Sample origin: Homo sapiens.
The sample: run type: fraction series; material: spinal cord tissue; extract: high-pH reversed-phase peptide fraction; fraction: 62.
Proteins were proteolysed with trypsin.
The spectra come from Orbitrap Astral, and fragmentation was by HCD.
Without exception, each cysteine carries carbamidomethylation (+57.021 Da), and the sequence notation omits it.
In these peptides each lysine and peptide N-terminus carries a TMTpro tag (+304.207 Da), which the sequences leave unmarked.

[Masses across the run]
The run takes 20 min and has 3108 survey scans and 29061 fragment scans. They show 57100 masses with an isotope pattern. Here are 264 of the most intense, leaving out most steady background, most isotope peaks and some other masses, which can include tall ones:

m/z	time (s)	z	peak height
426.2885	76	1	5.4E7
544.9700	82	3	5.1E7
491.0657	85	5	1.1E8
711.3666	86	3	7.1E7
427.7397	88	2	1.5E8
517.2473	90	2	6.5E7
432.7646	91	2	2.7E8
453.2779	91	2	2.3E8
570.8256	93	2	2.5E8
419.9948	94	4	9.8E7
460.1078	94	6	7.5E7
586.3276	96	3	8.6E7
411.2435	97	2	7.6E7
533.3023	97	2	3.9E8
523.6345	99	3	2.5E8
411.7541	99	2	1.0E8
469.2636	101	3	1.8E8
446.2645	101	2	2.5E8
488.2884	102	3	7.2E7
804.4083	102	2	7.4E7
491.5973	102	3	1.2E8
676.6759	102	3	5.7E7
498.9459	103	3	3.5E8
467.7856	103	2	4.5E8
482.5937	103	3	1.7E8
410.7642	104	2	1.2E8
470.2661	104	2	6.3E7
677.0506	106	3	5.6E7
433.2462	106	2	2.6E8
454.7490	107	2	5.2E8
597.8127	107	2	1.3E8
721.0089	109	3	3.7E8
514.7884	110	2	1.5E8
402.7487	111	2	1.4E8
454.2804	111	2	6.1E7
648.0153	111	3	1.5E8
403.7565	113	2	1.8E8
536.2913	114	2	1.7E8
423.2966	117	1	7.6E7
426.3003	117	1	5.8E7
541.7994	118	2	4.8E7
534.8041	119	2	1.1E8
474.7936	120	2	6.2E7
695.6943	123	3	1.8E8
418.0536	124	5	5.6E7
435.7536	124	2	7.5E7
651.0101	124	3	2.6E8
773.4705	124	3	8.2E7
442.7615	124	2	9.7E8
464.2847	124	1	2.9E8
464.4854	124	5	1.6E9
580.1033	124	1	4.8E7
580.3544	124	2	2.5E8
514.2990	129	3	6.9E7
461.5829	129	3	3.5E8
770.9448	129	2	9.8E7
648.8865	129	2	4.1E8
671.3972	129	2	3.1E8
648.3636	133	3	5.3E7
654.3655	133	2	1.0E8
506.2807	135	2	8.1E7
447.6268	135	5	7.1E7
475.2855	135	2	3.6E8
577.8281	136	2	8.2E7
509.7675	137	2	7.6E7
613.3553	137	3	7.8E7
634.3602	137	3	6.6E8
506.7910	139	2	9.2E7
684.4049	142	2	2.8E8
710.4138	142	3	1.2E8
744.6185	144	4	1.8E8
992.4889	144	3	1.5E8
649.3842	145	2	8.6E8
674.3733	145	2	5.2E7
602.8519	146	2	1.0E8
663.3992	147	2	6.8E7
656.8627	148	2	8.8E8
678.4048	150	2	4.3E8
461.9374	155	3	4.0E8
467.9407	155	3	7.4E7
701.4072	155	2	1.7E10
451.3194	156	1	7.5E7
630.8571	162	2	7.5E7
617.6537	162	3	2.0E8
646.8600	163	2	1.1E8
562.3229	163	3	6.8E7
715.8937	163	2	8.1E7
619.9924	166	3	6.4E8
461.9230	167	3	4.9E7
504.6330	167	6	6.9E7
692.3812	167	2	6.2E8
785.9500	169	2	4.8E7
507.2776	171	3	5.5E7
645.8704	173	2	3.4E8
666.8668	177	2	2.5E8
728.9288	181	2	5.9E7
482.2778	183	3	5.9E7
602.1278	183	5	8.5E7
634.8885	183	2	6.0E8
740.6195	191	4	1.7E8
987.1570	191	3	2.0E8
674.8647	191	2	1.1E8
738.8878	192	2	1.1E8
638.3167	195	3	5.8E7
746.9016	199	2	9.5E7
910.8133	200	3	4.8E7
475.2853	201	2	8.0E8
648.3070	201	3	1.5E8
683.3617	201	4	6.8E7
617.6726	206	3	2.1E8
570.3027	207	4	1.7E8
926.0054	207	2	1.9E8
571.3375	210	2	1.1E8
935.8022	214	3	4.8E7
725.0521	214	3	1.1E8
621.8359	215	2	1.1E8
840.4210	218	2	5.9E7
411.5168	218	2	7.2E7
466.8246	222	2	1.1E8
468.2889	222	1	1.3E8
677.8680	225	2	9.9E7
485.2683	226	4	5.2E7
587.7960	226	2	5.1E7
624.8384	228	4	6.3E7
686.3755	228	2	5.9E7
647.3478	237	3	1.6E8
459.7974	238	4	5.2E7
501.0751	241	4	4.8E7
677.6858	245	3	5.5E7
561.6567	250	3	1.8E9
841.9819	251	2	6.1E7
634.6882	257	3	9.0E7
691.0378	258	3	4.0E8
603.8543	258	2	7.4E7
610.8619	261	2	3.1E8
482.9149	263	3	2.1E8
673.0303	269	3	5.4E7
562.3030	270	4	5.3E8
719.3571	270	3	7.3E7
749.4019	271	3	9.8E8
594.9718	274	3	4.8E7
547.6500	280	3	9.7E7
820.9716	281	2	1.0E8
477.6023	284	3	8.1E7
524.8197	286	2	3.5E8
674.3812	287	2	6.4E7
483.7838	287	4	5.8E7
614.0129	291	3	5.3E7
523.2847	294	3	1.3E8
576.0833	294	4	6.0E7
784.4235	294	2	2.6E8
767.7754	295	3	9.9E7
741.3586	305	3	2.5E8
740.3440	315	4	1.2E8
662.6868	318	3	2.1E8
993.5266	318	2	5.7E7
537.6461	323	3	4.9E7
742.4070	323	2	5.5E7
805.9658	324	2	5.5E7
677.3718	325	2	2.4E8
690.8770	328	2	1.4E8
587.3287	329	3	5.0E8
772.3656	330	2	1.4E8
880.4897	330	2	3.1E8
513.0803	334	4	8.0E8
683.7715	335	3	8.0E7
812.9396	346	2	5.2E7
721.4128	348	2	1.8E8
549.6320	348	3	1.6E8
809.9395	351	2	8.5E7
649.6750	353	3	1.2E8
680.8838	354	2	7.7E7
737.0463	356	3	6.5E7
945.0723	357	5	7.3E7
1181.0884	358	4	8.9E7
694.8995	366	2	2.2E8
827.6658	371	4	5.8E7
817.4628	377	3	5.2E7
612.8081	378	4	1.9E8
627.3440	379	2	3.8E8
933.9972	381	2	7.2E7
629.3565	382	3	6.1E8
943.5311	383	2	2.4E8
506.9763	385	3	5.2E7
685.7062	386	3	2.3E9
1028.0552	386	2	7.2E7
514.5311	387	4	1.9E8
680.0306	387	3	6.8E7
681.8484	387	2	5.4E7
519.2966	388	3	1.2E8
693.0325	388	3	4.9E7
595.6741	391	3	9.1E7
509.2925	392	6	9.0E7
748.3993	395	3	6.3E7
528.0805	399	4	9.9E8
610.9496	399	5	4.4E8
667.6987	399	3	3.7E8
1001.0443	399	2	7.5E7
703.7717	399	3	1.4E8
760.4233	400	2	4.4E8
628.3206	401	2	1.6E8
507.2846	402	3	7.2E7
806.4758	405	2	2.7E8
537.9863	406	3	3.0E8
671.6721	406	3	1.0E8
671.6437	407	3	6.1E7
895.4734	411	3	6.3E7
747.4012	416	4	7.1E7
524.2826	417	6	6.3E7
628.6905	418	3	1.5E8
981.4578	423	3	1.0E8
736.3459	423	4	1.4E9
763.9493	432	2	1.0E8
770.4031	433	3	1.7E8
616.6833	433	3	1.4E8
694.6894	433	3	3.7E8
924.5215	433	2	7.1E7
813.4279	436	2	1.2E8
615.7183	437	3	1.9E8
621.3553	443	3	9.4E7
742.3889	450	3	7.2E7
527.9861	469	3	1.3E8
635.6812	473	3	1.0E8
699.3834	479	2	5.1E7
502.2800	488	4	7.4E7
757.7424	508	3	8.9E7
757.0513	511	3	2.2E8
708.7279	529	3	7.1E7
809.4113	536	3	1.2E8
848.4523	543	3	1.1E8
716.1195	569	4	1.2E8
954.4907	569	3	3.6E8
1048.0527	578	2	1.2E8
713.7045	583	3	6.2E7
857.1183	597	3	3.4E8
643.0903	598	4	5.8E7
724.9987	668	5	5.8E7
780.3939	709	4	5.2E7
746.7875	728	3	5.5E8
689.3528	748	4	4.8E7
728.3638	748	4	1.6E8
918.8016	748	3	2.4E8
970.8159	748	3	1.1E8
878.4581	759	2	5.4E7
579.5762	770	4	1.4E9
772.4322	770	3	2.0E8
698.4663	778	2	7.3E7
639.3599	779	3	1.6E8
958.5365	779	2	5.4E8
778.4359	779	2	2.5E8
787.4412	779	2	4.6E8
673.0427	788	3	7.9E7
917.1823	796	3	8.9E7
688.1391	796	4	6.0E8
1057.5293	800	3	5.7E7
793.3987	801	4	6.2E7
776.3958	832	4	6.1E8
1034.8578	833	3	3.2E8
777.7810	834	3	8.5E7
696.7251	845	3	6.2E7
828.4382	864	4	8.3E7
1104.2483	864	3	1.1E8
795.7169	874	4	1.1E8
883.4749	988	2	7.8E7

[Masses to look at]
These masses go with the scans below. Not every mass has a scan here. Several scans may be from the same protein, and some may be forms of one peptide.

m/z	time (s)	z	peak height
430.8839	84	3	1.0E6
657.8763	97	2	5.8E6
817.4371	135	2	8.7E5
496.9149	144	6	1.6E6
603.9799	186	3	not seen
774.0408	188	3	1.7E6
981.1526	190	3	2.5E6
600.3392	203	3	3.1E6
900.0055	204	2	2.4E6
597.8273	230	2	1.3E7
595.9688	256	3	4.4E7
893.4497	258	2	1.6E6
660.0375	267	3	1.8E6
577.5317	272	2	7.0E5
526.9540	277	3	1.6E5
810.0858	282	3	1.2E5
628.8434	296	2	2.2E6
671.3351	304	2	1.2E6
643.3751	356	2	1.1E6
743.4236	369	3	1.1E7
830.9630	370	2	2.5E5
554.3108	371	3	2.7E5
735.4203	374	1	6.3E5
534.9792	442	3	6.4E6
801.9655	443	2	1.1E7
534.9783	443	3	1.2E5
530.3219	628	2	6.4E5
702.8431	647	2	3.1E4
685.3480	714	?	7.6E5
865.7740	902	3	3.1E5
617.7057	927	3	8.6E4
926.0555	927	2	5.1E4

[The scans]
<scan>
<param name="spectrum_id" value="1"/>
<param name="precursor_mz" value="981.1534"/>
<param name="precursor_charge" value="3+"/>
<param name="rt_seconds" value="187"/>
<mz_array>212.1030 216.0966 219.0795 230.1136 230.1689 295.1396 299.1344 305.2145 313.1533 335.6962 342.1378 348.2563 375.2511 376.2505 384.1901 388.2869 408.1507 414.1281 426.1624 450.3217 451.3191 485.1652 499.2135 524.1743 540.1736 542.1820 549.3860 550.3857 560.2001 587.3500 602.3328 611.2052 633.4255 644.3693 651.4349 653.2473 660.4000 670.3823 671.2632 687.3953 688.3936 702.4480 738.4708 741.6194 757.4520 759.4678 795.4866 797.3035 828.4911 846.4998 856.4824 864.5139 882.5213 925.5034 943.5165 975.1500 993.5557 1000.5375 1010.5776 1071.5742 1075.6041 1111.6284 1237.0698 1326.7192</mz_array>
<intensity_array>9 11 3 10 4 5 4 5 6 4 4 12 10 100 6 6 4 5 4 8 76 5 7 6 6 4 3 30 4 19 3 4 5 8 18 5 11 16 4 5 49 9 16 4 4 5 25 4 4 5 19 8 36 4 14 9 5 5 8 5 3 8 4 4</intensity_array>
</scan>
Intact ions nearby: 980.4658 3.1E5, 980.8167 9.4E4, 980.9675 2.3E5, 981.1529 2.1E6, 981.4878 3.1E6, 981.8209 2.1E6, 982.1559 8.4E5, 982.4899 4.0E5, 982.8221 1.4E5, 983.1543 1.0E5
Annotated peaks:
212.1030  int PN
216.0966  int NT
219.0795  int SM
230.1136  int QT
305.2145  whole tag
348.2563  a1
376.2505  b1
384.1901  int NTPA
451.3191  y1
550.3857  y2
587.3500  b3
633.4255  y3-H2O
651.4349  y3
660.4000  a4
670.3823  b4-H2O
688.3936  b4
738.4708  y4
795.4866  y5
828.4911  a6
856.4824  b6
864.5139  y6-H2O
882.5213  y6
925.5034  b7-H2O
943.5165  b7
975.1500  precursor-H2O 3+
993.5557  y7-NH3
1000.5375  b8
1010.5776  y7
1071.5742  b9
1111.6284  y8
1326.7192  y10
Proposed peptides: {"APNTPASGAN[-17.0265]GDGSMSQTQSGSTVK": 0.65}
From: Protease 1 (P15636, Achromobacter lyticus), a common contaminant, if the peptide is right

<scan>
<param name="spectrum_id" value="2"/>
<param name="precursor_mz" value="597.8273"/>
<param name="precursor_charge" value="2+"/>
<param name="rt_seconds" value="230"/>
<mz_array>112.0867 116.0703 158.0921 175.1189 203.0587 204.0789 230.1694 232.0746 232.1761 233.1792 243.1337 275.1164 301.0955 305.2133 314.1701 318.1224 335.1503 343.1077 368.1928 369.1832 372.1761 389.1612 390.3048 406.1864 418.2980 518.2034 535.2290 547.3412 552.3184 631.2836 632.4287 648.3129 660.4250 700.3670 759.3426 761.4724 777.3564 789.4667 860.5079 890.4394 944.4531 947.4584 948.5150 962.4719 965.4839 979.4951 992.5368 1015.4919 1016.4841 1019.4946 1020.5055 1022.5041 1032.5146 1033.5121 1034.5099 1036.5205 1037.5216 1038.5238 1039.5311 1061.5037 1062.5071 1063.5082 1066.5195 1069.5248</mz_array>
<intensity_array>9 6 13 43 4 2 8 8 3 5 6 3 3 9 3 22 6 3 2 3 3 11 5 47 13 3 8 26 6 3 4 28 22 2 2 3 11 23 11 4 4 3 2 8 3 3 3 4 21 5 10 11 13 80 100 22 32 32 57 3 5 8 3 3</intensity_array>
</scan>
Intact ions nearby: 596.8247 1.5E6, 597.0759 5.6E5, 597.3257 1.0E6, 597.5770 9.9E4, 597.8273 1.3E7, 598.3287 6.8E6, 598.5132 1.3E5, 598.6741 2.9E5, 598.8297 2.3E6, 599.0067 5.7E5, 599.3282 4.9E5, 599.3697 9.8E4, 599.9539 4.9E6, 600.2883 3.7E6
Annotated peaks:
112.0867  immonium R-NH3
158.0921  y1-NH3
175.1189  y1
305.2133  whole tag
314.1701  int LEA
318.1224  y2-NH3
335.1503  y2
372.1761  int ELE
389.1612  y3-NH3
390.3048  a1
406.1864  y3
418.2980  b1
518.2034  y4-NH3
535.2290  y4
547.3412  b2
631.2836  y5-NH3
632.4287  a3
648.3129  y5
660.4250  b3
759.3426  y6-H2O
761.4724  a4
777.3564  y6
789.4667  b4
860.5079  b5
Proposed peptides: {"LELEACR": 0.70, "ELLEACR": 0.05}
These differ by one swap of neighbours.
From: Neurofilament light polypeptide (NEFL, P07196), if the peptide is right

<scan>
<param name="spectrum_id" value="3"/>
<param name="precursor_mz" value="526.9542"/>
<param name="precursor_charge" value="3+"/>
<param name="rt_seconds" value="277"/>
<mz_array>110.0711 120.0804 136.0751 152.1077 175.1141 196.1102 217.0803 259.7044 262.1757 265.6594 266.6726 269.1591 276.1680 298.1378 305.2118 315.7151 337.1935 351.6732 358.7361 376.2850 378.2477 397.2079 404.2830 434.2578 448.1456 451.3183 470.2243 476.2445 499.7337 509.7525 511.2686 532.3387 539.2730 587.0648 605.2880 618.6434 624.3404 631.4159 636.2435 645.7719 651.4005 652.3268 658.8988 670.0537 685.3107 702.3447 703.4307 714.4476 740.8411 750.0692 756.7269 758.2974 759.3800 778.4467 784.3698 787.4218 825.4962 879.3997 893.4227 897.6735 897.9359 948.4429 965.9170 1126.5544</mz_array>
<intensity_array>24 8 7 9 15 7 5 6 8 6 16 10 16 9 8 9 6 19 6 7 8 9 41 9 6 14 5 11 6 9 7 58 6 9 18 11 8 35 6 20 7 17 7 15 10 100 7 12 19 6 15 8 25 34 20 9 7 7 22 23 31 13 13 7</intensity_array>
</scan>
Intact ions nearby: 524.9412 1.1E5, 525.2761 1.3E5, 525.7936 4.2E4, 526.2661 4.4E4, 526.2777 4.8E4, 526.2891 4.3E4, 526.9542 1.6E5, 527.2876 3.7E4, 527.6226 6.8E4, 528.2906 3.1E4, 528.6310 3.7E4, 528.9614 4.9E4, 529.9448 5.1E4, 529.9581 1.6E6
Annotated peaks:
276.1680  y2
298.1378  int PEA
305.2118  whole tag
351.6732  y6 2+
376.2850  a1
397.2079  int VPEA
404.2830  b1
476.2445  y4
532.3387  b2
605.2880  y5
631.4159  b3
685.3107  y6-NH3
702.3447  y6
714.4476  b4-CH4SO
778.4467  b4
784.3698  y7-NH3
948.4429  y8
Proposed peptides: {"VQVM[+15.9949]VPEAETR": 0.99}
From: BOS complex subunit NOMO1 (NOMO1, Q15155) (or a close relative)

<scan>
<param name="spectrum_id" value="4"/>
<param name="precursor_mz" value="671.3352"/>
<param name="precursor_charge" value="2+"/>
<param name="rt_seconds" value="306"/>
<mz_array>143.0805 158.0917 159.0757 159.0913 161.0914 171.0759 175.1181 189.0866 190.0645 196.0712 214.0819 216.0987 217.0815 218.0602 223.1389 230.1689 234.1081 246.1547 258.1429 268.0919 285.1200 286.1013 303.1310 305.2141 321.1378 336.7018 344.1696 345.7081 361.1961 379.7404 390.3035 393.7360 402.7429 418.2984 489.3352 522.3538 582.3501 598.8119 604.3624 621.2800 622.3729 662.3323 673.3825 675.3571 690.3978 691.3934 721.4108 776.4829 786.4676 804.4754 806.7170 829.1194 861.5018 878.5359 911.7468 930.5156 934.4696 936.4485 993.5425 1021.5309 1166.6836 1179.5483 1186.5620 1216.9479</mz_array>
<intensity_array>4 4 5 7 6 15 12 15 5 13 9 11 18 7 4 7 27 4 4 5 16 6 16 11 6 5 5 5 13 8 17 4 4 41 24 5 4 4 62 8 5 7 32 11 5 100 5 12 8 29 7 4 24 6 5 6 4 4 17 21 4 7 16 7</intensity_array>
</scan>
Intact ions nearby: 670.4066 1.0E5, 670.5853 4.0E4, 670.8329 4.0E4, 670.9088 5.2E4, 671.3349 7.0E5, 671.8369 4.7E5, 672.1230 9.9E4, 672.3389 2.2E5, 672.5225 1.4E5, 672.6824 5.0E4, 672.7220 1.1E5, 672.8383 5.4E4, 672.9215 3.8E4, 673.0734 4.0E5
Annotated peaks:
161.0914  int ST-CO
171.0759  int ST-H2O
189.0866  int ST
190.0645  int GC-CO
216.0987  y2-H2O
217.0815  y2-NH3
218.0602  int GC
234.1081  y2
258.1429  int SIG
303.1310  y3-H2O
305.2141  whole tag
321.1378  y3
390.3035  a1
418.2984  b1
489.3352  b2
604.3624  b3
662.3323  precursor-H2O 2+
673.3825  b4-H2O
691.3934  b4
776.4829  a5
786.4676  b5-H2O
804.4754  b5
861.5018  b6
1021.5309  b7
Proposed peptides: {"IADSIGCSTN": 0.99}
From: Enolase-phosphatase E1 (ENOPH1, Q9UHY7)

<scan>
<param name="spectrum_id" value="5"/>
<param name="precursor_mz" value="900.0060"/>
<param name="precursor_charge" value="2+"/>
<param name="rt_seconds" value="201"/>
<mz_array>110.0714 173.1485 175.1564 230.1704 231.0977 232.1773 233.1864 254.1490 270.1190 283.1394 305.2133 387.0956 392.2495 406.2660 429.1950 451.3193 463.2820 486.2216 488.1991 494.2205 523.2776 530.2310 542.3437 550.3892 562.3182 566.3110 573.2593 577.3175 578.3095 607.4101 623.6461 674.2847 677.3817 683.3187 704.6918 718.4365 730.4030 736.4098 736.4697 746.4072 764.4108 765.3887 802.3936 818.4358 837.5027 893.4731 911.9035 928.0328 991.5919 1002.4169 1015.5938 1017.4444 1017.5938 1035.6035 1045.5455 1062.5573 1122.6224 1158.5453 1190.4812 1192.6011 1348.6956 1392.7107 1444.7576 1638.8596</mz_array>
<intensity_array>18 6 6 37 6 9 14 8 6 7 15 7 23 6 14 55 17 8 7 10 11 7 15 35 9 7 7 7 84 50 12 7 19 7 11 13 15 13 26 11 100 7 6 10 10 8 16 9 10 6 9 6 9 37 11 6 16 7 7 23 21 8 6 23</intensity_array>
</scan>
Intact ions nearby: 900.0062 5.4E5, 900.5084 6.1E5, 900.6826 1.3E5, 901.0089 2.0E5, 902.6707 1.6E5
Annotated peaks:
231.0977  int TE
305.2133  whole tag
392.2495  b1
429.1950  int PTTE
451.3193  y1
463.2820  b2
486.2216  int PTTEG
550.3892  y2
578.3095  b3
607.4101  y3
677.3817  b4
718.4365  y4-H2O
746.4072  b5-H2O
764.4108  b5
837.5027  y5
1017.5938  y7-H2O
1035.6035  y7
1045.5455  b8-H2O
1122.6224  y8
1192.6011  b9
1348.6956  b11
Proposed peptides: {"SADVSPTTEGVK": 0.99}
From: Tripartite motif-containing protein 2 (TRIM2, Q9C040)

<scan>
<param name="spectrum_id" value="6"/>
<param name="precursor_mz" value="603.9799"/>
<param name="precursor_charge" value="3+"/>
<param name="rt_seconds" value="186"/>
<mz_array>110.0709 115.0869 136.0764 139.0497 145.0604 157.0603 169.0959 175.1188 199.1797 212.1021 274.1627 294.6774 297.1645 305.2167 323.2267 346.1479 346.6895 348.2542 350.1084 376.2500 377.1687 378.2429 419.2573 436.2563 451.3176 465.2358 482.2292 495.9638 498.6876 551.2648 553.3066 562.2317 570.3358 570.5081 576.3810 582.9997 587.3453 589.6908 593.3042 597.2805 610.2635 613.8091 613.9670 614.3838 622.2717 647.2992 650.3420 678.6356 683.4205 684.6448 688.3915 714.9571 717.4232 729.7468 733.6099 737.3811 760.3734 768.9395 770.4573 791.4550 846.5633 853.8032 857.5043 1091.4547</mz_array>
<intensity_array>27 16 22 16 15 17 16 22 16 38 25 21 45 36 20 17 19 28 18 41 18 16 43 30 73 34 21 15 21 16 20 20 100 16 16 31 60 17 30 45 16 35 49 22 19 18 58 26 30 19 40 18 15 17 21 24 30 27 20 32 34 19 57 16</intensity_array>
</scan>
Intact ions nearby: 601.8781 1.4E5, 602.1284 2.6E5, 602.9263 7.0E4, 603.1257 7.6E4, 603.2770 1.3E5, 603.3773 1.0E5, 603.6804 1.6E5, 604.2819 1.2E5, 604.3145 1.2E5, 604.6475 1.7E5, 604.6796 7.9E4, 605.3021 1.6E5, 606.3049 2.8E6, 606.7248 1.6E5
Annotated peaks:
175.1188  y1
305.2167  whole tag
419.2573  b1
553.3066  y5-NH3
570.3358  y5
650.3420  b4
683.4205  y6
737.3811  b5
770.4573  y7
Proposed peptides: {"NSSGSSESSLPNLAR": 0.99}
From: AP2-associated protein kinase 1 (AAK1, Q2M2I8)

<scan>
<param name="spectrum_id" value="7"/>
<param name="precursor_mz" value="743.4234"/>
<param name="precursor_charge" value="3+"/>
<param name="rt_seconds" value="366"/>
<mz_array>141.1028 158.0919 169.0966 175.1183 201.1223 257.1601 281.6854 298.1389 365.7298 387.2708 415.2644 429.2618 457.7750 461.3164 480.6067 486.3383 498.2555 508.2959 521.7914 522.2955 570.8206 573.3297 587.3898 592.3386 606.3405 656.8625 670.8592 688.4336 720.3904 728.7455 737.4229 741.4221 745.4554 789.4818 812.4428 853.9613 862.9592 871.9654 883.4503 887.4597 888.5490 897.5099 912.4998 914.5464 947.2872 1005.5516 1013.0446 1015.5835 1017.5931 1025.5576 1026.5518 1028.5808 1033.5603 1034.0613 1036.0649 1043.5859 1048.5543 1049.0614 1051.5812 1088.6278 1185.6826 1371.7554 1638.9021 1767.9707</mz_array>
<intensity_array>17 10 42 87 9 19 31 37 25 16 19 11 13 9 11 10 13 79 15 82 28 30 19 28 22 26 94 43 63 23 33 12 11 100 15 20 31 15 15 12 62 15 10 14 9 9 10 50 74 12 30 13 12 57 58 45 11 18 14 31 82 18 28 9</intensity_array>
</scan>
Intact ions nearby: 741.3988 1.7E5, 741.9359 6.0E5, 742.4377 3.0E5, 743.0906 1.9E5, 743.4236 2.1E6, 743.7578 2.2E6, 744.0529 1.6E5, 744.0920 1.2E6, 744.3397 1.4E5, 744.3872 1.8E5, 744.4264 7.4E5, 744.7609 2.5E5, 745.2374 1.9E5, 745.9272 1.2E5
Annotated peaks:
141.1028  int PA-CO
158.0919  y1-NH3
169.0966  int PA
175.1183  y1
201.1223  int VT
257.1601  y2-NH3
298.1389  int EPA
387.2708  y3
429.2618  b5 2+
457.7750  b6 2+
461.3164  b1
486.3383  y4
498.2555  int PAEVT
522.2955  b7 2+
570.8206  b8 2+
573.3297  b2-NH3
587.3898  y5
606.3405  b9 2+
670.8592  b10 2+
688.4336  y6
720.3904  b11 2+
737.4229  precursor-H2O 3+
741.4221  b4-NH3
789.4818  y7
812.4428  b13-H2O 2+
862.9592  b14-H2O 2+
871.9654  b14 2+
888.5490  y8
897.5099  b6-NH3
912.4998  b15-H2O 2+
914.5464  b6
1015.5835  a7
1017.5931  y9
1025.5576  b7-H2O
1026.5518  b7-NH3
1043.5859  b7
1088.6278  y10
1185.6826  y11
1371.7554  y13
1638.9021  y16
1767.9707  y17
Proposed peptides: {"REPAVGEPAEVTTTVLVR": 0.99}
From: Intercellular adhesion molecule 1 (ICAM1, P05362)

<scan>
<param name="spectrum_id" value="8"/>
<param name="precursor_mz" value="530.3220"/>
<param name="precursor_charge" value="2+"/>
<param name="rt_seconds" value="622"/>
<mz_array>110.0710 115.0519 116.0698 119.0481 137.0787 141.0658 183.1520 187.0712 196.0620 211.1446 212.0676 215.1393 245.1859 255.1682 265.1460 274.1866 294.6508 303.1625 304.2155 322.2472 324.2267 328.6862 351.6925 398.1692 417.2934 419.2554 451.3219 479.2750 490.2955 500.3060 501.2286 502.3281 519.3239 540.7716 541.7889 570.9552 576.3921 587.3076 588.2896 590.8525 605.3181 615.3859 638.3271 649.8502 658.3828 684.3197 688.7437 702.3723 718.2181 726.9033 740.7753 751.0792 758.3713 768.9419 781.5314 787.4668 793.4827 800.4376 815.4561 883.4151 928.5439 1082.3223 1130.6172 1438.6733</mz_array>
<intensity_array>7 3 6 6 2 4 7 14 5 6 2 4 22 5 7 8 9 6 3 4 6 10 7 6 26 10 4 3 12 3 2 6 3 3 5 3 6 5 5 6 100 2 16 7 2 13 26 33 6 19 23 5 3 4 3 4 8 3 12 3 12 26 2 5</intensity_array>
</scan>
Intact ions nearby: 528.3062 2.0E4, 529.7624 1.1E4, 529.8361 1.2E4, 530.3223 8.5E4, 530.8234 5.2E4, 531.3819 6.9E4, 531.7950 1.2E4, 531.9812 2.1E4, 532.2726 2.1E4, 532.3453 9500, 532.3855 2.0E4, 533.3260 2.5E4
Annotated peaks:
245.1859  y2
324.2267  int PIL
419.2554  b1
490.2955  b2
587.3076  b3-H2O
588.2896  b3-NH3
605.3181  b3
702.3723  b4
787.4668  a5
815.4561  b5
928.5439  b6
Proposed peptides: {"NADPILI": 0.99}
From: Coronin-1C (CORO1C, Q9ULV4)

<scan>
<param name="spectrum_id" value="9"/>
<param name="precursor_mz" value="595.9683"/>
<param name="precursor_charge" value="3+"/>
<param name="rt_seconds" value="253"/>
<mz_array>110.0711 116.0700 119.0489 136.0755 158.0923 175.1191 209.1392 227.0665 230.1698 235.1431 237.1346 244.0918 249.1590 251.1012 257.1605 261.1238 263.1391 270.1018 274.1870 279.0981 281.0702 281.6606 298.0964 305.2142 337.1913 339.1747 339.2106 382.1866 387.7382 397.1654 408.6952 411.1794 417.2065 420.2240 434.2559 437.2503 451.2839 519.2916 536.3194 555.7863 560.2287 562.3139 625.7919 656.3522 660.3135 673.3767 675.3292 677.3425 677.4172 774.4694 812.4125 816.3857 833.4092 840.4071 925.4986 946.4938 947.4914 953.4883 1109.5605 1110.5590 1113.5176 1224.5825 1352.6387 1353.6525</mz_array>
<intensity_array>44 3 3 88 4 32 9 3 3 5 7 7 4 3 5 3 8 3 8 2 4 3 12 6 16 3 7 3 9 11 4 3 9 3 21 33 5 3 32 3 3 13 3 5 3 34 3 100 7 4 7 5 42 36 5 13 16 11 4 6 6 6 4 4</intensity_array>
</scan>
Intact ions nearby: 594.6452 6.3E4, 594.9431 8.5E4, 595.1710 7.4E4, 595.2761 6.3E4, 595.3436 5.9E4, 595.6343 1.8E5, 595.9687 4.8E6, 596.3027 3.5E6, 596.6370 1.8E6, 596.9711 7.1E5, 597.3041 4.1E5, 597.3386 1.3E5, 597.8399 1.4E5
Annotated peaks:
110.0711  immonium H
136.0755  immonium Y
158.0923  y1-NH3
175.1191  y1
209.1392  int HV-CO
235.1431  int VY-CO
237.1346  int HV
244.0918  int QD
251.1012  int DY-CO
257.1605  y2-NH3
263.1391  int VY
270.1018  int CH-CO
274.1870  y2
279.0981  int DY
298.0964  int CH
305.2142  whole tag
337.1913  y5 2+
397.1654  int CHV
408.6952  y6-NH3 2+
411.1794  int LCH
417.2065  y6 2+
420.2240  y3-NH3
434.2559  b1
437.2503  y3
519.2916  y4-NH3
536.3194  y4
560.2287  int CHVY
562.3139  b2
625.7919  b7 2+
656.3522  y5-NH3
660.3135  b3-NH3
673.3767  y5
675.3292  b8 2+
677.3425  b3
812.4125  a4
816.3857  y6-NH3
833.4092  y6
840.4071  b4
925.4986  a5
946.4938  y7
947.4914  y7 isotope
953.4883  b5
1109.5605  y8
1113.5176  b6
1224.5825  y9
1352.6387  y10
1353.6525  y10 isotope
Proposed peptides: {"EQDYLCHVYVR": 0.99}
From: Synaptobrevin homolog YKT6 (YKT6, O15498)

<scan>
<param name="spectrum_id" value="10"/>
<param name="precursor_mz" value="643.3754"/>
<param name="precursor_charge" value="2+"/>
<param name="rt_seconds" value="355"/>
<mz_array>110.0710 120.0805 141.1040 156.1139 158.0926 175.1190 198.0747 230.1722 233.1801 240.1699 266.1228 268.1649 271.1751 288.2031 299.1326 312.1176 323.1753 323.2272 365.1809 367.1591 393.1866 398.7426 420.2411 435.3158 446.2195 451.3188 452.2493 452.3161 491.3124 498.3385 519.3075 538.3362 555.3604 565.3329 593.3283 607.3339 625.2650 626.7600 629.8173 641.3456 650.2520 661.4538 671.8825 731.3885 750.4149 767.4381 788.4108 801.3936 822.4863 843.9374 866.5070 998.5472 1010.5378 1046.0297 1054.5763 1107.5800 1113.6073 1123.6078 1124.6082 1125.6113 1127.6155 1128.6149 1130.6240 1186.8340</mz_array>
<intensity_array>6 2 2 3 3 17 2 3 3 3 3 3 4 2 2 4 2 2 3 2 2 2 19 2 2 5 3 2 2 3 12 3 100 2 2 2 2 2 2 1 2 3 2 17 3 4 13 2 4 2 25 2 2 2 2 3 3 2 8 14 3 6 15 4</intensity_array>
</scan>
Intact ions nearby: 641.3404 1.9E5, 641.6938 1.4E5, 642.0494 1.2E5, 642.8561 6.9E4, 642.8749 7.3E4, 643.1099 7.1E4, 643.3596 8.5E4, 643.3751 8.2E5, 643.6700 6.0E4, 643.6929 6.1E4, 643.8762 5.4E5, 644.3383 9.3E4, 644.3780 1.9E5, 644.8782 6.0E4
Annotated peaks:
158.0926  y1-NH3
175.1190  y1
268.1649  int GPL
271.1751  y2-NH3
288.2031  y2
367.1591  int PDGP
420.2411  b1
491.3124  a2
498.3385  y4
519.3075  b2
538.3362  y5-NH3
555.3604  y5
593.3283  int PDGPLL
731.3885  b4
750.4149  y7-NH3
767.4381  y7
788.4108  b5
866.5070  y8
998.5472  b7
Proposed peptides: {"DVPDGPLLR": 0.99}
From: Breast cancer anti-estrogen resistance protein 1 (BCAR1, P56945)

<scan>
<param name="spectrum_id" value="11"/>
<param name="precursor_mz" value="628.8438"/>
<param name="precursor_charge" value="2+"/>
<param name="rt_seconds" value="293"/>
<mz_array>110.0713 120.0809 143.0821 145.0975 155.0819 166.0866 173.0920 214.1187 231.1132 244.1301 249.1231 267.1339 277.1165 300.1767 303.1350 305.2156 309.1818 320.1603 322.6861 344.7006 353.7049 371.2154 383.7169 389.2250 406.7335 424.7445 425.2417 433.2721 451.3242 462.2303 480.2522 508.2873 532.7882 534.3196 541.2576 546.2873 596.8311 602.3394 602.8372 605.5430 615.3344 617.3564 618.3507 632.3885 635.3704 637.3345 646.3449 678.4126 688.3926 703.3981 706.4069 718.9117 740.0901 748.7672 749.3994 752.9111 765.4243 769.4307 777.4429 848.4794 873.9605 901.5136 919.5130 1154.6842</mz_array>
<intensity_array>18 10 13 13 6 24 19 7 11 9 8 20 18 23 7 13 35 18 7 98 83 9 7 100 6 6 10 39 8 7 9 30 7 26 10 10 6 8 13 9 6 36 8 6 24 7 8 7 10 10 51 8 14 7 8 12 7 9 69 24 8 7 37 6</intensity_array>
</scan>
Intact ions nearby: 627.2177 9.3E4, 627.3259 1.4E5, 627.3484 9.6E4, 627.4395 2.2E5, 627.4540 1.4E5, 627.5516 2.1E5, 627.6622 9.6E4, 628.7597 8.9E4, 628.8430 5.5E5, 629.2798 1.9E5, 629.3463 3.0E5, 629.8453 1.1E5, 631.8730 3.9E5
Annotated peaks:
120.0809  immonium F
166.0866  y1
214.1187  int AAA
244.1301  int TAA
249.1231  y2-H2O
267.1339  y2
305.2156  whole tag
320.1603  y3-H2O
433.2721  b1
462.2303  y5-H2O
480.2522  y5
534.3196  b2
617.3564  b3-H2O
635.3704  b3
678.4126  a4
688.3926  b4-H2O
706.4069  b4
777.4429  b5
848.4794  b6
901.5136  b7-H2O
919.5130  b7
Proposed peptides: {"QTTAAAAATF": 0.99}
From: Synapsin-1 (SYN1, P17600)

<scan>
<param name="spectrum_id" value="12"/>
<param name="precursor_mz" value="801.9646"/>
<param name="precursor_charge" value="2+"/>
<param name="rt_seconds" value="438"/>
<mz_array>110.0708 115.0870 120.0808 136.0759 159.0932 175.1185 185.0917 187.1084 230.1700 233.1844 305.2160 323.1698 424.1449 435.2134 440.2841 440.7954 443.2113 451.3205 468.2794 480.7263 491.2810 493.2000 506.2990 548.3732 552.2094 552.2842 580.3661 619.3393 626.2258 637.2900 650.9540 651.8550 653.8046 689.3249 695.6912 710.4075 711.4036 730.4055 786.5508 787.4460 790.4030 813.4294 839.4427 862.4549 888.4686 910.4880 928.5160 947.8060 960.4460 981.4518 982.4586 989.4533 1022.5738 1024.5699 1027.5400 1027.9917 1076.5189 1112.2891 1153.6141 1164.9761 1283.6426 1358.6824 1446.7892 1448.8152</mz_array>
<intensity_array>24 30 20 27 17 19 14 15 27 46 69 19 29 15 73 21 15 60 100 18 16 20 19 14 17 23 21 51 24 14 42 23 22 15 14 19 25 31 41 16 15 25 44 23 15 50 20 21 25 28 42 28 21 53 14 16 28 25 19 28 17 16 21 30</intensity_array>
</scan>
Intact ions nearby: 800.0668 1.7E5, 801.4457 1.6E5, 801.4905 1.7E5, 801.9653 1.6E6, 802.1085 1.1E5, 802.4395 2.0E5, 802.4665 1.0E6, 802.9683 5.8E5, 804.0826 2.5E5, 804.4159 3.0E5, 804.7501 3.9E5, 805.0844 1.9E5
Annotated peaks:
136.0759  immonium Y
305.2160  whole tag
440.2841  a1
451.3205  y1
468.2794  b1
580.3661  y2
710.4075  b3
839.4427  b4
910.4880  b5
1022.5738  y6
Proposed peptides: {"YIEEAIEK": 0.99}
From: Glutamine synthetase (GLUL, P15104)

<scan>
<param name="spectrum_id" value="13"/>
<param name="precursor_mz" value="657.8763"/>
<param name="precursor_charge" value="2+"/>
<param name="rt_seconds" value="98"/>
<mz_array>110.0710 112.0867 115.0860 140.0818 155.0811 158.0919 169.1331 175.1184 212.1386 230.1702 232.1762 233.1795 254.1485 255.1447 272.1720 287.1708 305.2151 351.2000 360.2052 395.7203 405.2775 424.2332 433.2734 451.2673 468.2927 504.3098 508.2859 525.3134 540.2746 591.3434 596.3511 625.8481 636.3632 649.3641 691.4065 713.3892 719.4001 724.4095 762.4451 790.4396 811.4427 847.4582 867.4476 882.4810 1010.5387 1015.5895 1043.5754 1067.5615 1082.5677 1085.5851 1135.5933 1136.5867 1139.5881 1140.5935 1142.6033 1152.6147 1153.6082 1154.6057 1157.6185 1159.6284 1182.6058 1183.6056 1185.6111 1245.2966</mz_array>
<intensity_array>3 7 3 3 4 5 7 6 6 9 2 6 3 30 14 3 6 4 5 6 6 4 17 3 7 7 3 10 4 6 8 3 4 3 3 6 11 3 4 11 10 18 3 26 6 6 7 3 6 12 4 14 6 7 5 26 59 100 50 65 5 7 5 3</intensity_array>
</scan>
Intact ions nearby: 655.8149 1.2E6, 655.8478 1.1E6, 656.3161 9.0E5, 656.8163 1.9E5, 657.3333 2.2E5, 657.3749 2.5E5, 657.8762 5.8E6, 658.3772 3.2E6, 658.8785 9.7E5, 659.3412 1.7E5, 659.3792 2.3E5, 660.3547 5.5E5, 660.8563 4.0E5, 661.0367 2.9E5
Annotated peaks:
112.0867  immonium R-NH3
158.0919  y1-NH3
175.1184  y1
254.1485  int GPV
255.1447  y2-NH3
272.1720  y2
305.2151  whole tag
351.2000  int GPVP
405.2775  a1
433.2734  b1
451.2673  y4-NH3
468.2927  y4
504.3098  b2
508.2859  y5-NH3
525.3134  y5
591.3434  b3
596.3511  y6
649.3641  precursor-NH3 2+
691.4065  a4
719.4001  b4
724.4095  y7
762.4451  a5
790.4396  b5
811.4427  y8
847.4582  b6
882.4810  y9
1015.5895  a8
1043.5754  b8
Proposed peptides: {"QASQAGPVPR": 0.99}
From: Synapsin-1 (SYN1, P17600)

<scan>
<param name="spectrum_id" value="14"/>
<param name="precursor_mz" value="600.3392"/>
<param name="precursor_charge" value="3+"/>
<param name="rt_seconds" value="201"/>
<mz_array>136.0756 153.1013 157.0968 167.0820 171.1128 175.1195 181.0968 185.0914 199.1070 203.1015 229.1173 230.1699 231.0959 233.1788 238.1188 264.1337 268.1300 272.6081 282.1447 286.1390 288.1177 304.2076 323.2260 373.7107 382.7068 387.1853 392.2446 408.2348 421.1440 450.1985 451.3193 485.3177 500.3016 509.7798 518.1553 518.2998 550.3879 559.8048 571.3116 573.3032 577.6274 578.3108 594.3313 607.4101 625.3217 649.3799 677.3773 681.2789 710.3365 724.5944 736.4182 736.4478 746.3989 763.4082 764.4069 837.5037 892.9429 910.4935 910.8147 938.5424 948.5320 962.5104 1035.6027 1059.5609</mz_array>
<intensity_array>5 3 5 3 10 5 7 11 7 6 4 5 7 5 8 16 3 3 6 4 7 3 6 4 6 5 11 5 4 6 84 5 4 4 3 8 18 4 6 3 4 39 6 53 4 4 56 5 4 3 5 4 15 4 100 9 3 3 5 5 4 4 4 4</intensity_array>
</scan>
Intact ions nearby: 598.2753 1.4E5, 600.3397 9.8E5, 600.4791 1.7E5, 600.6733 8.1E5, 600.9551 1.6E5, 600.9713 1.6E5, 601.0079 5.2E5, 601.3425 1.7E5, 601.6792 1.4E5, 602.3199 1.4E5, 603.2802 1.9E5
Same neutral mass as scan 5, at another charge and at about the same time. Shared peaks include that scan's b3, b4, b5, y1, y2, y3, y5 and y7.
Annotated peaks:
157.0968  int GV
167.0820  int SP-H2O
171.1128  int PT-CO
181.0968  int PT-H2O
185.0914  int SP
199.1070  int PT
203.1015  int TT
231.0959  int TE
286.1390  int ADV
288.1177  int TEG
304.2076  y3 2+
387.1853  int SPTT
392.2446  b1
451.3193  y1
518.2998  y7 2+
550.3879  y2
578.3108  b3
594.3313  precursor-H2O 3+
607.4101  y3
649.3799  a4
677.3773  b4
736.4182  a5
736.4478  y4
746.3989  b5-H2O
764.4069  b5
837.5037  y5
938.5424  y6
962.5104  b7
1035.6027  y7
Proposed peptides: {"SADVSPTTEGVK": 0.99}
From: Tripartite motif-containing protein 2 (TRIM2, Q9C040)

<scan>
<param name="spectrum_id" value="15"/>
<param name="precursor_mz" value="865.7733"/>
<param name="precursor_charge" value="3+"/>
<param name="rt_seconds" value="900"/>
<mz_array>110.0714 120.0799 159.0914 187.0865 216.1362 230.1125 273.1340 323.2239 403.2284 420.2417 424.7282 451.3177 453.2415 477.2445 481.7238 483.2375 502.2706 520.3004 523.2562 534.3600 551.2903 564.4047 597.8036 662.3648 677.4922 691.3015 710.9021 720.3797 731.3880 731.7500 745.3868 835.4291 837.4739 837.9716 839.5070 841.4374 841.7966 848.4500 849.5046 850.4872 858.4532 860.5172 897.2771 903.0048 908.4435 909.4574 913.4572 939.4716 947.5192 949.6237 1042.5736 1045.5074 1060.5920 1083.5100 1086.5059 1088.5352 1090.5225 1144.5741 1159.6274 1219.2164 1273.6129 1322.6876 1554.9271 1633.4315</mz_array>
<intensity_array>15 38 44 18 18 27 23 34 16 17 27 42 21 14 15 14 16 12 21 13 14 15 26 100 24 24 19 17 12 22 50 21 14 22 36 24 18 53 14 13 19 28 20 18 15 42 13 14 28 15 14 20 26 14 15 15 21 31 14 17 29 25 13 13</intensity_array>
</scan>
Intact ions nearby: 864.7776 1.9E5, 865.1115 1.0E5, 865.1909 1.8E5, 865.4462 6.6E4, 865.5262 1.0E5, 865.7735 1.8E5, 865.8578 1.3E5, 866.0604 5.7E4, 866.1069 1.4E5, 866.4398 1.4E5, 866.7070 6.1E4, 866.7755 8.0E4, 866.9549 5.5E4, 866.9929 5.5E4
Annotated peaks:
110.0714  immonium H
120.0799  immonium F
159.0914  immonium W
403.2284  y3
420.2417  b1
523.2562  y8 2+
662.3648  b3
745.3868  y6
835.4291  b11-H2O 2+
848.4500  b4
908.4435  y7
947.5192  b5
1042.5736  b6-H2O
1045.5074  y8
1060.5920  b6
1088.5352  y17 2+
1144.5741  y9
1273.6129  y10
1322.6876  b8
Proposed peptides: {"DLEWVIFDEVHYINDVER": 0.99}
From: Superkiller complex protein 2 (SKIC2, Q15477)

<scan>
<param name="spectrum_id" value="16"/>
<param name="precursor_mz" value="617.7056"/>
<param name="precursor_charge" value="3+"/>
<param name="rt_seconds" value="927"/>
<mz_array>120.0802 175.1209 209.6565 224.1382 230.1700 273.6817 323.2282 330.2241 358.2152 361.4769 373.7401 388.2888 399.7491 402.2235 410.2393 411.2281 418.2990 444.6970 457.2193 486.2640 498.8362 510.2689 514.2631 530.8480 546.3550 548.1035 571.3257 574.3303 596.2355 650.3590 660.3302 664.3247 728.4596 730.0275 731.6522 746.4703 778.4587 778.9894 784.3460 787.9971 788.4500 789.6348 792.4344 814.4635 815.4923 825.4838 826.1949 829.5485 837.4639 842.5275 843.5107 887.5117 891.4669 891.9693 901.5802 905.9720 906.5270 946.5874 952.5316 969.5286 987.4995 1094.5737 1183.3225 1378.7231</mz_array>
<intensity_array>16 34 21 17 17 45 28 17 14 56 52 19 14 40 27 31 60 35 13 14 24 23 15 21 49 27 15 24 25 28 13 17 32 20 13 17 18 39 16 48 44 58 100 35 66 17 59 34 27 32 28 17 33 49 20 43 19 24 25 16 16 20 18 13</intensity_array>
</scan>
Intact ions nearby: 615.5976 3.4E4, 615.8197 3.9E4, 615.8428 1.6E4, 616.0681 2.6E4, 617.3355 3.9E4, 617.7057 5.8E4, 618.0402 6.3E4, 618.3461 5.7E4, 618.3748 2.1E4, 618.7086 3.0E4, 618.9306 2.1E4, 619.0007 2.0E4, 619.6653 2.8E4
Annotated peaks:
120.0802  immonium F
175.1209  y1
418.2990  b1
486.2640  y4-NH3
546.3550  b2
650.3590  y5
728.4596  b4-H2O
746.4703  b4
792.4344  y7
815.4923  b5-H2O
887.5117  y8-H2O
946.5874  b6
Proposed peptides: {"IQLSSLIAAFQVTR": 0.99}
From: Replication factor C subunit 5 (RFC5, P40937)

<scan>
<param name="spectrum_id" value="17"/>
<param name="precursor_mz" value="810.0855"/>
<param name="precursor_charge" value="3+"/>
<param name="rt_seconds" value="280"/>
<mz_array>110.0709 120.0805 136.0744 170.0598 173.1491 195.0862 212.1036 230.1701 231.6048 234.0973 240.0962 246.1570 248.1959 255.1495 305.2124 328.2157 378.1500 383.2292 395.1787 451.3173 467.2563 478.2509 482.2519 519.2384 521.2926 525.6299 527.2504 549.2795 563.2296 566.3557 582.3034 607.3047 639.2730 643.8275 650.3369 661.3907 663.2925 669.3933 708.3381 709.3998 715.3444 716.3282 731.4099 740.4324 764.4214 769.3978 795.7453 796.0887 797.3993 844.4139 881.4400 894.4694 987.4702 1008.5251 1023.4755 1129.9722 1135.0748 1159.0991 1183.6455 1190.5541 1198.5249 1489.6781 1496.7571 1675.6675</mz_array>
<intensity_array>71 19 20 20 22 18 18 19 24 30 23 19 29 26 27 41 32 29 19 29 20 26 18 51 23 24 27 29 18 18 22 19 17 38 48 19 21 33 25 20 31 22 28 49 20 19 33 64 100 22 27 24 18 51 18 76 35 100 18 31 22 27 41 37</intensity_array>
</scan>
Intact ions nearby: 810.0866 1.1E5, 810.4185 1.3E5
Annotated peaks:
110.0709  immonium H
120.0805  immonium F
451.3173  y1
521.2926  b2
650.3369  b3
669.3933  y3
715.3444  b10-NH3 2+
740.4324  y4
797.3993  b4
881.4400  y13-NH3 2+
894.4694  b5
Proposed peptides: {"TDEFPRHGSN[+0.9840]IEAMSK": 0.80, "TDEFPRHGSNIEAMSK via the M+1 peak": 0.10}
Deamidation and a 13C precursor both add about 1 Da.
From: Acetyl-CoA acetyltransferase, cytosolic (ACAT2, Q9BWD1)

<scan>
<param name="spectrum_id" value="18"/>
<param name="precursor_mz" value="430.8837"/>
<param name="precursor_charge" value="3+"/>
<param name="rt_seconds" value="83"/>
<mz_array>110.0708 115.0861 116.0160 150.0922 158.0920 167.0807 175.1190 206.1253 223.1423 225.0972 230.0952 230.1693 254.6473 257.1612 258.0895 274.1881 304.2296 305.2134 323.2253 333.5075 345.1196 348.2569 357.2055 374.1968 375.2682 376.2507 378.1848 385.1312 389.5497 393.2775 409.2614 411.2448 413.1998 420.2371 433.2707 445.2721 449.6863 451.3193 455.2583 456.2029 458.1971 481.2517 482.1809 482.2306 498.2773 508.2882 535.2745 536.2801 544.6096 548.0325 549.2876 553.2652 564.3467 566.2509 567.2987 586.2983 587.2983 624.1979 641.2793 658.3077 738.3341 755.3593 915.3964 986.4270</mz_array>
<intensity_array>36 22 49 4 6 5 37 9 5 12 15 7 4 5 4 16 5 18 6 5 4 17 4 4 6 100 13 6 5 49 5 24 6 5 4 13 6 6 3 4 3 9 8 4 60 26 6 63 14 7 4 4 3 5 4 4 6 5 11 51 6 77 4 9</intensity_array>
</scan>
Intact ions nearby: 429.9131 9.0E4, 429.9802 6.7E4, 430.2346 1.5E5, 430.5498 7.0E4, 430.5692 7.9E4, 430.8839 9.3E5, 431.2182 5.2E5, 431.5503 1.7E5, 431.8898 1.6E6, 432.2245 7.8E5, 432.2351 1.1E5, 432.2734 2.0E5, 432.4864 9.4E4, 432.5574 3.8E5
Annotated peaks:
110.0708  immonium H
158.0920  y1-NH3
175.1190  y1
206.1253  y3 2+
225.0972  int SH
230.0952  int CP-CO
257.1612  y2-NH3
258.0895  int CP
274.1881  y2
305.2134  whole tag
345.1196  int PCS
348.2569  a1
376.2507  b1
378.1848  y6 2+
385.1312  int CSH
411.2448  y3
449.6863  y7-NH3 2+
458.1971  y7 2+
481.2517  y4-NH3
482.1809  int PCSH
498.2773  y4
508.2882  a2
536.2801  b2
641.2793  y5-NH3
658.3077  y5
738.3341  y6-NH3
755.3593  y6
915.3964  y7
Proposed peptides: {"ACPCSHVR": 0.99}
From: Autophagy-related protein 2 homolog A (ATG2A, Q2TAZ0)

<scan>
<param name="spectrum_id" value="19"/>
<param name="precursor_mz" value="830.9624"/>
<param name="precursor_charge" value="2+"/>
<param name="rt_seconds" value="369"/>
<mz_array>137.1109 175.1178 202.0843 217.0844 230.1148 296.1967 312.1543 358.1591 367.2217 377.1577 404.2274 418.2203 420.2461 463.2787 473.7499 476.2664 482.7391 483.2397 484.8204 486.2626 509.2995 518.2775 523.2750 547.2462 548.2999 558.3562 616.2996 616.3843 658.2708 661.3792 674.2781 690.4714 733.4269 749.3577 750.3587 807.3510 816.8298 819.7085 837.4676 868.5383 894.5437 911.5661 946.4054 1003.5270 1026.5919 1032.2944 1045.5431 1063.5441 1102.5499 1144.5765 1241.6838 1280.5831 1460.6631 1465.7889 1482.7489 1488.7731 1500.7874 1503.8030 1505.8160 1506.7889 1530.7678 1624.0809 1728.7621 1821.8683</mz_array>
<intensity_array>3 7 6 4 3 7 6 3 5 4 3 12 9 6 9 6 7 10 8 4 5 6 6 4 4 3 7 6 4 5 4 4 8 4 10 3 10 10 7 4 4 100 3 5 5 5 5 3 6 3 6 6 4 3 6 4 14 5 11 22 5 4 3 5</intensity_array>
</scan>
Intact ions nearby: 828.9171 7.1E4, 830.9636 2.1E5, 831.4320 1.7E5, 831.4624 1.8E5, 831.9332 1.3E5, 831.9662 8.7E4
Annotated peaks:
175.1178  y1
230.1148  int SAA
296.1967  int PVV
312.1543  int DPV
404.2274  y4
420.2461  b1
463.2787  a2
486.2626  y5-NH3
548.2999  b3
616.3843  y6
750.3587  b5
894.5437  y9-NH3
911.5661  y9
1026.5919  y10
1045.5431  b8
1241.6838  y13
Proposed peptides: {"N[+0.9840]AGSDPVVIVSAAR": 0.99}
From: Acetyl-CoA acetyltransferase, cytosolic (ACAT2, Q9BWD1)

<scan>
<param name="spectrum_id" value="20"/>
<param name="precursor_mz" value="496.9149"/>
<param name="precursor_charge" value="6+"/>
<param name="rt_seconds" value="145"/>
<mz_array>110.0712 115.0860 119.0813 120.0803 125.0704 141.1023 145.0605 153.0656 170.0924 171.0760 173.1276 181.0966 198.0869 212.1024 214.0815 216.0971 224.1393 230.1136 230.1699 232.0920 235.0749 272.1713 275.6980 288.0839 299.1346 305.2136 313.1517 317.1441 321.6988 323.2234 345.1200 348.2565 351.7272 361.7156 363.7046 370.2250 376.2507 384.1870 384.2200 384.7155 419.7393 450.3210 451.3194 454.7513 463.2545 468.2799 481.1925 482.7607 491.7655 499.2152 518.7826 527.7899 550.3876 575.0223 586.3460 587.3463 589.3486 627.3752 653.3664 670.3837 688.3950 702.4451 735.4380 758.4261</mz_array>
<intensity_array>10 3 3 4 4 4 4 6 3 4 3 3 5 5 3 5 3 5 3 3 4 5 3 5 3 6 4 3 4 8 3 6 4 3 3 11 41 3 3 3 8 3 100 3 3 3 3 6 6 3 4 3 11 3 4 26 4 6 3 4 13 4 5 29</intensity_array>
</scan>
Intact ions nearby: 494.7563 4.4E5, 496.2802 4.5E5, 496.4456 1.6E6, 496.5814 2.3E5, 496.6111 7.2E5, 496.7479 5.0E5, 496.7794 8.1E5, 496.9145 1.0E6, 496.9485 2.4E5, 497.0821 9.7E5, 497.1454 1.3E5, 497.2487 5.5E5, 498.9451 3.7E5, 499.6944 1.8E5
Annotated peaks:
145.0605  int SG
198.0869  int NT-H2O
212.1024  int PN
214.0815  int SGS-H2O
216.0971  int NT
230.1136  int QT
232.0920  int SGS
235.0749  int SM[+15.9949]
275.6980  y2 2+
288.0839  int N[+0.9840]GD
299.1346  int SQT-H2O
305.2136  whole tag
313.1517  int PNT
317.1441  int SQT
348.2565  a1
376.2507  b1
384.1870  int NTPA
451.3194  y1
499.2152  int PASGAN[+0.9840]
550.3876  y2
587.3463  b3
670.3837  b4-H2O
688.3950  b4
Proposed peptides: {"APNTPASGAN[+0.9840]GDGSM[+15.9949]SQTQSGSTVK via the M+1 peak": 0.45}
From: Protease 1 (P15636, Achromobacter lyticus), a common contaminant, if the peptide is right

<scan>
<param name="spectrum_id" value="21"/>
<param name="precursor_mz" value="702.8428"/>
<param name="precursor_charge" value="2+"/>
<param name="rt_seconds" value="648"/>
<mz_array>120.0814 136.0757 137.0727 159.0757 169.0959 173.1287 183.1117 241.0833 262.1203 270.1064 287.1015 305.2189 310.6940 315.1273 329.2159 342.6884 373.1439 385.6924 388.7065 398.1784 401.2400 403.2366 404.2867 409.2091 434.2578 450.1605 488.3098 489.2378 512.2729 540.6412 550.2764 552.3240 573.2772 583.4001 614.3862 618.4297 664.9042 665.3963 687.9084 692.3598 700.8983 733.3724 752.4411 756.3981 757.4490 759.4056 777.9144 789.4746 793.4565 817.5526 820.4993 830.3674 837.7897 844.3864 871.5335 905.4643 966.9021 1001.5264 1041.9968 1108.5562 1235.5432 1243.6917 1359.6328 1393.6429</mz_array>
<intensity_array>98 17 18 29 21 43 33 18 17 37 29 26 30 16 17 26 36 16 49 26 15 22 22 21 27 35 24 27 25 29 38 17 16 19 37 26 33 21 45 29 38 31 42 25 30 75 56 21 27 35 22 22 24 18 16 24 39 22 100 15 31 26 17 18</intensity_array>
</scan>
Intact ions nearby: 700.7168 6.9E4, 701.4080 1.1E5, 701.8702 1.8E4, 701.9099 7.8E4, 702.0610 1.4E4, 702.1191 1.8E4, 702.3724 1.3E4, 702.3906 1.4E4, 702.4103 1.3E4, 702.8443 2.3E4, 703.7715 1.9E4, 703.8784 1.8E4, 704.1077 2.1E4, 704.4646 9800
Annotated peaks: none
Proposed peptides: unidentified

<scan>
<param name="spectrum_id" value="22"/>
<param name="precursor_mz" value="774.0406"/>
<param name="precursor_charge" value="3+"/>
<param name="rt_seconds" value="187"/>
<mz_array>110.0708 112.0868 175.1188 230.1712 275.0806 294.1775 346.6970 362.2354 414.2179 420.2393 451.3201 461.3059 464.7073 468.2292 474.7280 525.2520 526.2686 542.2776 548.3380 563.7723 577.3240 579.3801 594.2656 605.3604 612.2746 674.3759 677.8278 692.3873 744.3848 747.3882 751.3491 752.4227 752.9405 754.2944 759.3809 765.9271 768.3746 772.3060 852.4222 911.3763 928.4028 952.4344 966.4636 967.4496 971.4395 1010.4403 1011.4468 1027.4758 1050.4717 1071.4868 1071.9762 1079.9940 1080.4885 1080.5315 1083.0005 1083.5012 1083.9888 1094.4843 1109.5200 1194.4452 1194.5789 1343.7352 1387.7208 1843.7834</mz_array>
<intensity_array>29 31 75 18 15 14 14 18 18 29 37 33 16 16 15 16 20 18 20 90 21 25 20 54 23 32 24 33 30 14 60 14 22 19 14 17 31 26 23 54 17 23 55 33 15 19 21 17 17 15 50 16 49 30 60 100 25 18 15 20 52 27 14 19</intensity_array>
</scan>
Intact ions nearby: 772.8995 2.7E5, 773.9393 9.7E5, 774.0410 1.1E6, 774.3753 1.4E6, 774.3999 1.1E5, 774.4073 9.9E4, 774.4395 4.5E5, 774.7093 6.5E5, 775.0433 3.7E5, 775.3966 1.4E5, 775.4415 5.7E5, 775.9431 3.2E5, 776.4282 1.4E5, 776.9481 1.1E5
Annotated peaks:
112.0868  immonium R-NH3
175.1188  y1
275.0806  int CN
362.2354  b1
461.3059  b2
464.7073  y8 2+
468.2292  y4-NH3
525.2520  y5-NH3
542.2776  y5
548.3380  b3
563.7723  y10 2+
594.2656  int PEGD[-18.0106]GR
605.3604  b4
612.2746  y11-H2O 2+
674.3759  b5-H2O
677.8278  y12 2+
692.3873  b5
751.3491  y7-NH3
768.3746  y7
852.4222  b6
911.3763  y8-NH3
928.4028  y8
966.4636  b7
971.4395  y18-NH3 2+
1010.4403  y9-NH3
1011.4468  y9-NH3 isotope
1027.4758  y9
1109.5200  y10-NH3
1194.5789  b9
Proposed peptides: {"GVSGSCNIDVVCPEGD[-18.0106]GRR": 0.85}
From: Protease 1 (P15636, Achromobacter lyticus), a common contaminant

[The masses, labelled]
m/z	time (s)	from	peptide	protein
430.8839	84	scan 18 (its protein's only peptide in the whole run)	ACPCSHVR	ATG2A (rests on one peptide)
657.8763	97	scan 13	QASQAGPVPR	SYN1
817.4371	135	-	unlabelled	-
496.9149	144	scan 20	APNTPASGAN[+0.9840]GDGSM[+15.9949]SQTQSGSTVK via the M+1 peak (only a guess)	Protease 1 (P15636) of Achromobacter lyticus, a contaminant, if the peptide is right
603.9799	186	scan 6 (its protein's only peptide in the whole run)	NSSGSSESSLPNLAR	AAK1 (rests on one peptide)
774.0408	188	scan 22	GVSGSCNIDVVCPEGD[-18.0106]GRR	Protease 1 (P15636) of Achromobacter lyticus, a contaminant
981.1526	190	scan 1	APNTPASGAN[-17.0265]GDGSMSQTQSGSTVK (uncertain)	Protease 1 (P15636) of Achromobacter lyticus, a contaminant, if the peptide is right
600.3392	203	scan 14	SADVSPTTEGVK	TRIM2
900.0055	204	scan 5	SADVSPTTEGVK	TRIM2
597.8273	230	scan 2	LELEACR (uncertain)	NEFL, if the peptide is right
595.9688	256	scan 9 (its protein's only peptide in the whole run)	EQDYLCHVYVR	YKT6 (rests on one peptide)
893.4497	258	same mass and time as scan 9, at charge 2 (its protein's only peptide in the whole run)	EQDYLCHVYVR	YKT6 (rests on one peptide)
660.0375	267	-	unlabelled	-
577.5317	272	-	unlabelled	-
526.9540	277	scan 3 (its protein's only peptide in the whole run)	VQVM[+15.9949]VPEAETR	NOMO1 (or a close relative) (rests on one peptide)
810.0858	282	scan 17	TDEFPRHGSN[+0.9840]IEAMSK (uncertain)	ACAT2
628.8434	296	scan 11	QTTAAAAATF	SYN1
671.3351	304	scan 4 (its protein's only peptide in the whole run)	IADSIGCSTN	ENOPH1 (rests on one peptide)
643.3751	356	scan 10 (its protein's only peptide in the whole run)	DVPDGPLLR	BCAR1 (rests on one peptide)
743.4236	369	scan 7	REPAVGEPAEVTTTVLVR	ICAM1
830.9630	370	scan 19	N[+0.9840]AGSDPVVIVSAAR	ACAT2
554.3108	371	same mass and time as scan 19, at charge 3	N[+0.9840]AGSDPVVIVSAAR	ACAT2
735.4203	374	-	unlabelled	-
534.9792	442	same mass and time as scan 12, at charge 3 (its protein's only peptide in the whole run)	YIEEAIEK	GLUL (rests on one peptide)
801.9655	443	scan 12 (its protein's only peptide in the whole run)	YIEEAIEK	GLUL (rests on one peptide)
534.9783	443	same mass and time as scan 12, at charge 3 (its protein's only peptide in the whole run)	YIEEAIEK	GLUL (rests on one peptide)
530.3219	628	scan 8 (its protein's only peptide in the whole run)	NADPILI	CORO1C (rests on one peptide)
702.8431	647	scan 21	unlabelled	-
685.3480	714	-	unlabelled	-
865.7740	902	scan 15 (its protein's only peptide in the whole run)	DLEWVIFDEVHYINDVER	SKIC2 (rests on one peptide)
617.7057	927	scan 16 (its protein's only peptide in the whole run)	IQLSSLIAAFQVTR	RFC5 (rests on one peptide)
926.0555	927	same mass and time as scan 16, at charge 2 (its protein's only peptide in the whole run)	IQLSSLIAAFQVTR	RFC5 (rests on one peptide)

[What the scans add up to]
- Scans 11 and 13: 2 peptides of Synapsin-1 (SYN1, P17600). These scans cover residues 86-95 and 603-612 of its 705 residues.
- Scans 17 and 19: 2 peptides of Acetyl-CoA acetyltransferase, cytosolic (ACAT2, Q9BWD1). These scans cover residues 2-15 and 218-233 of its 397 residues.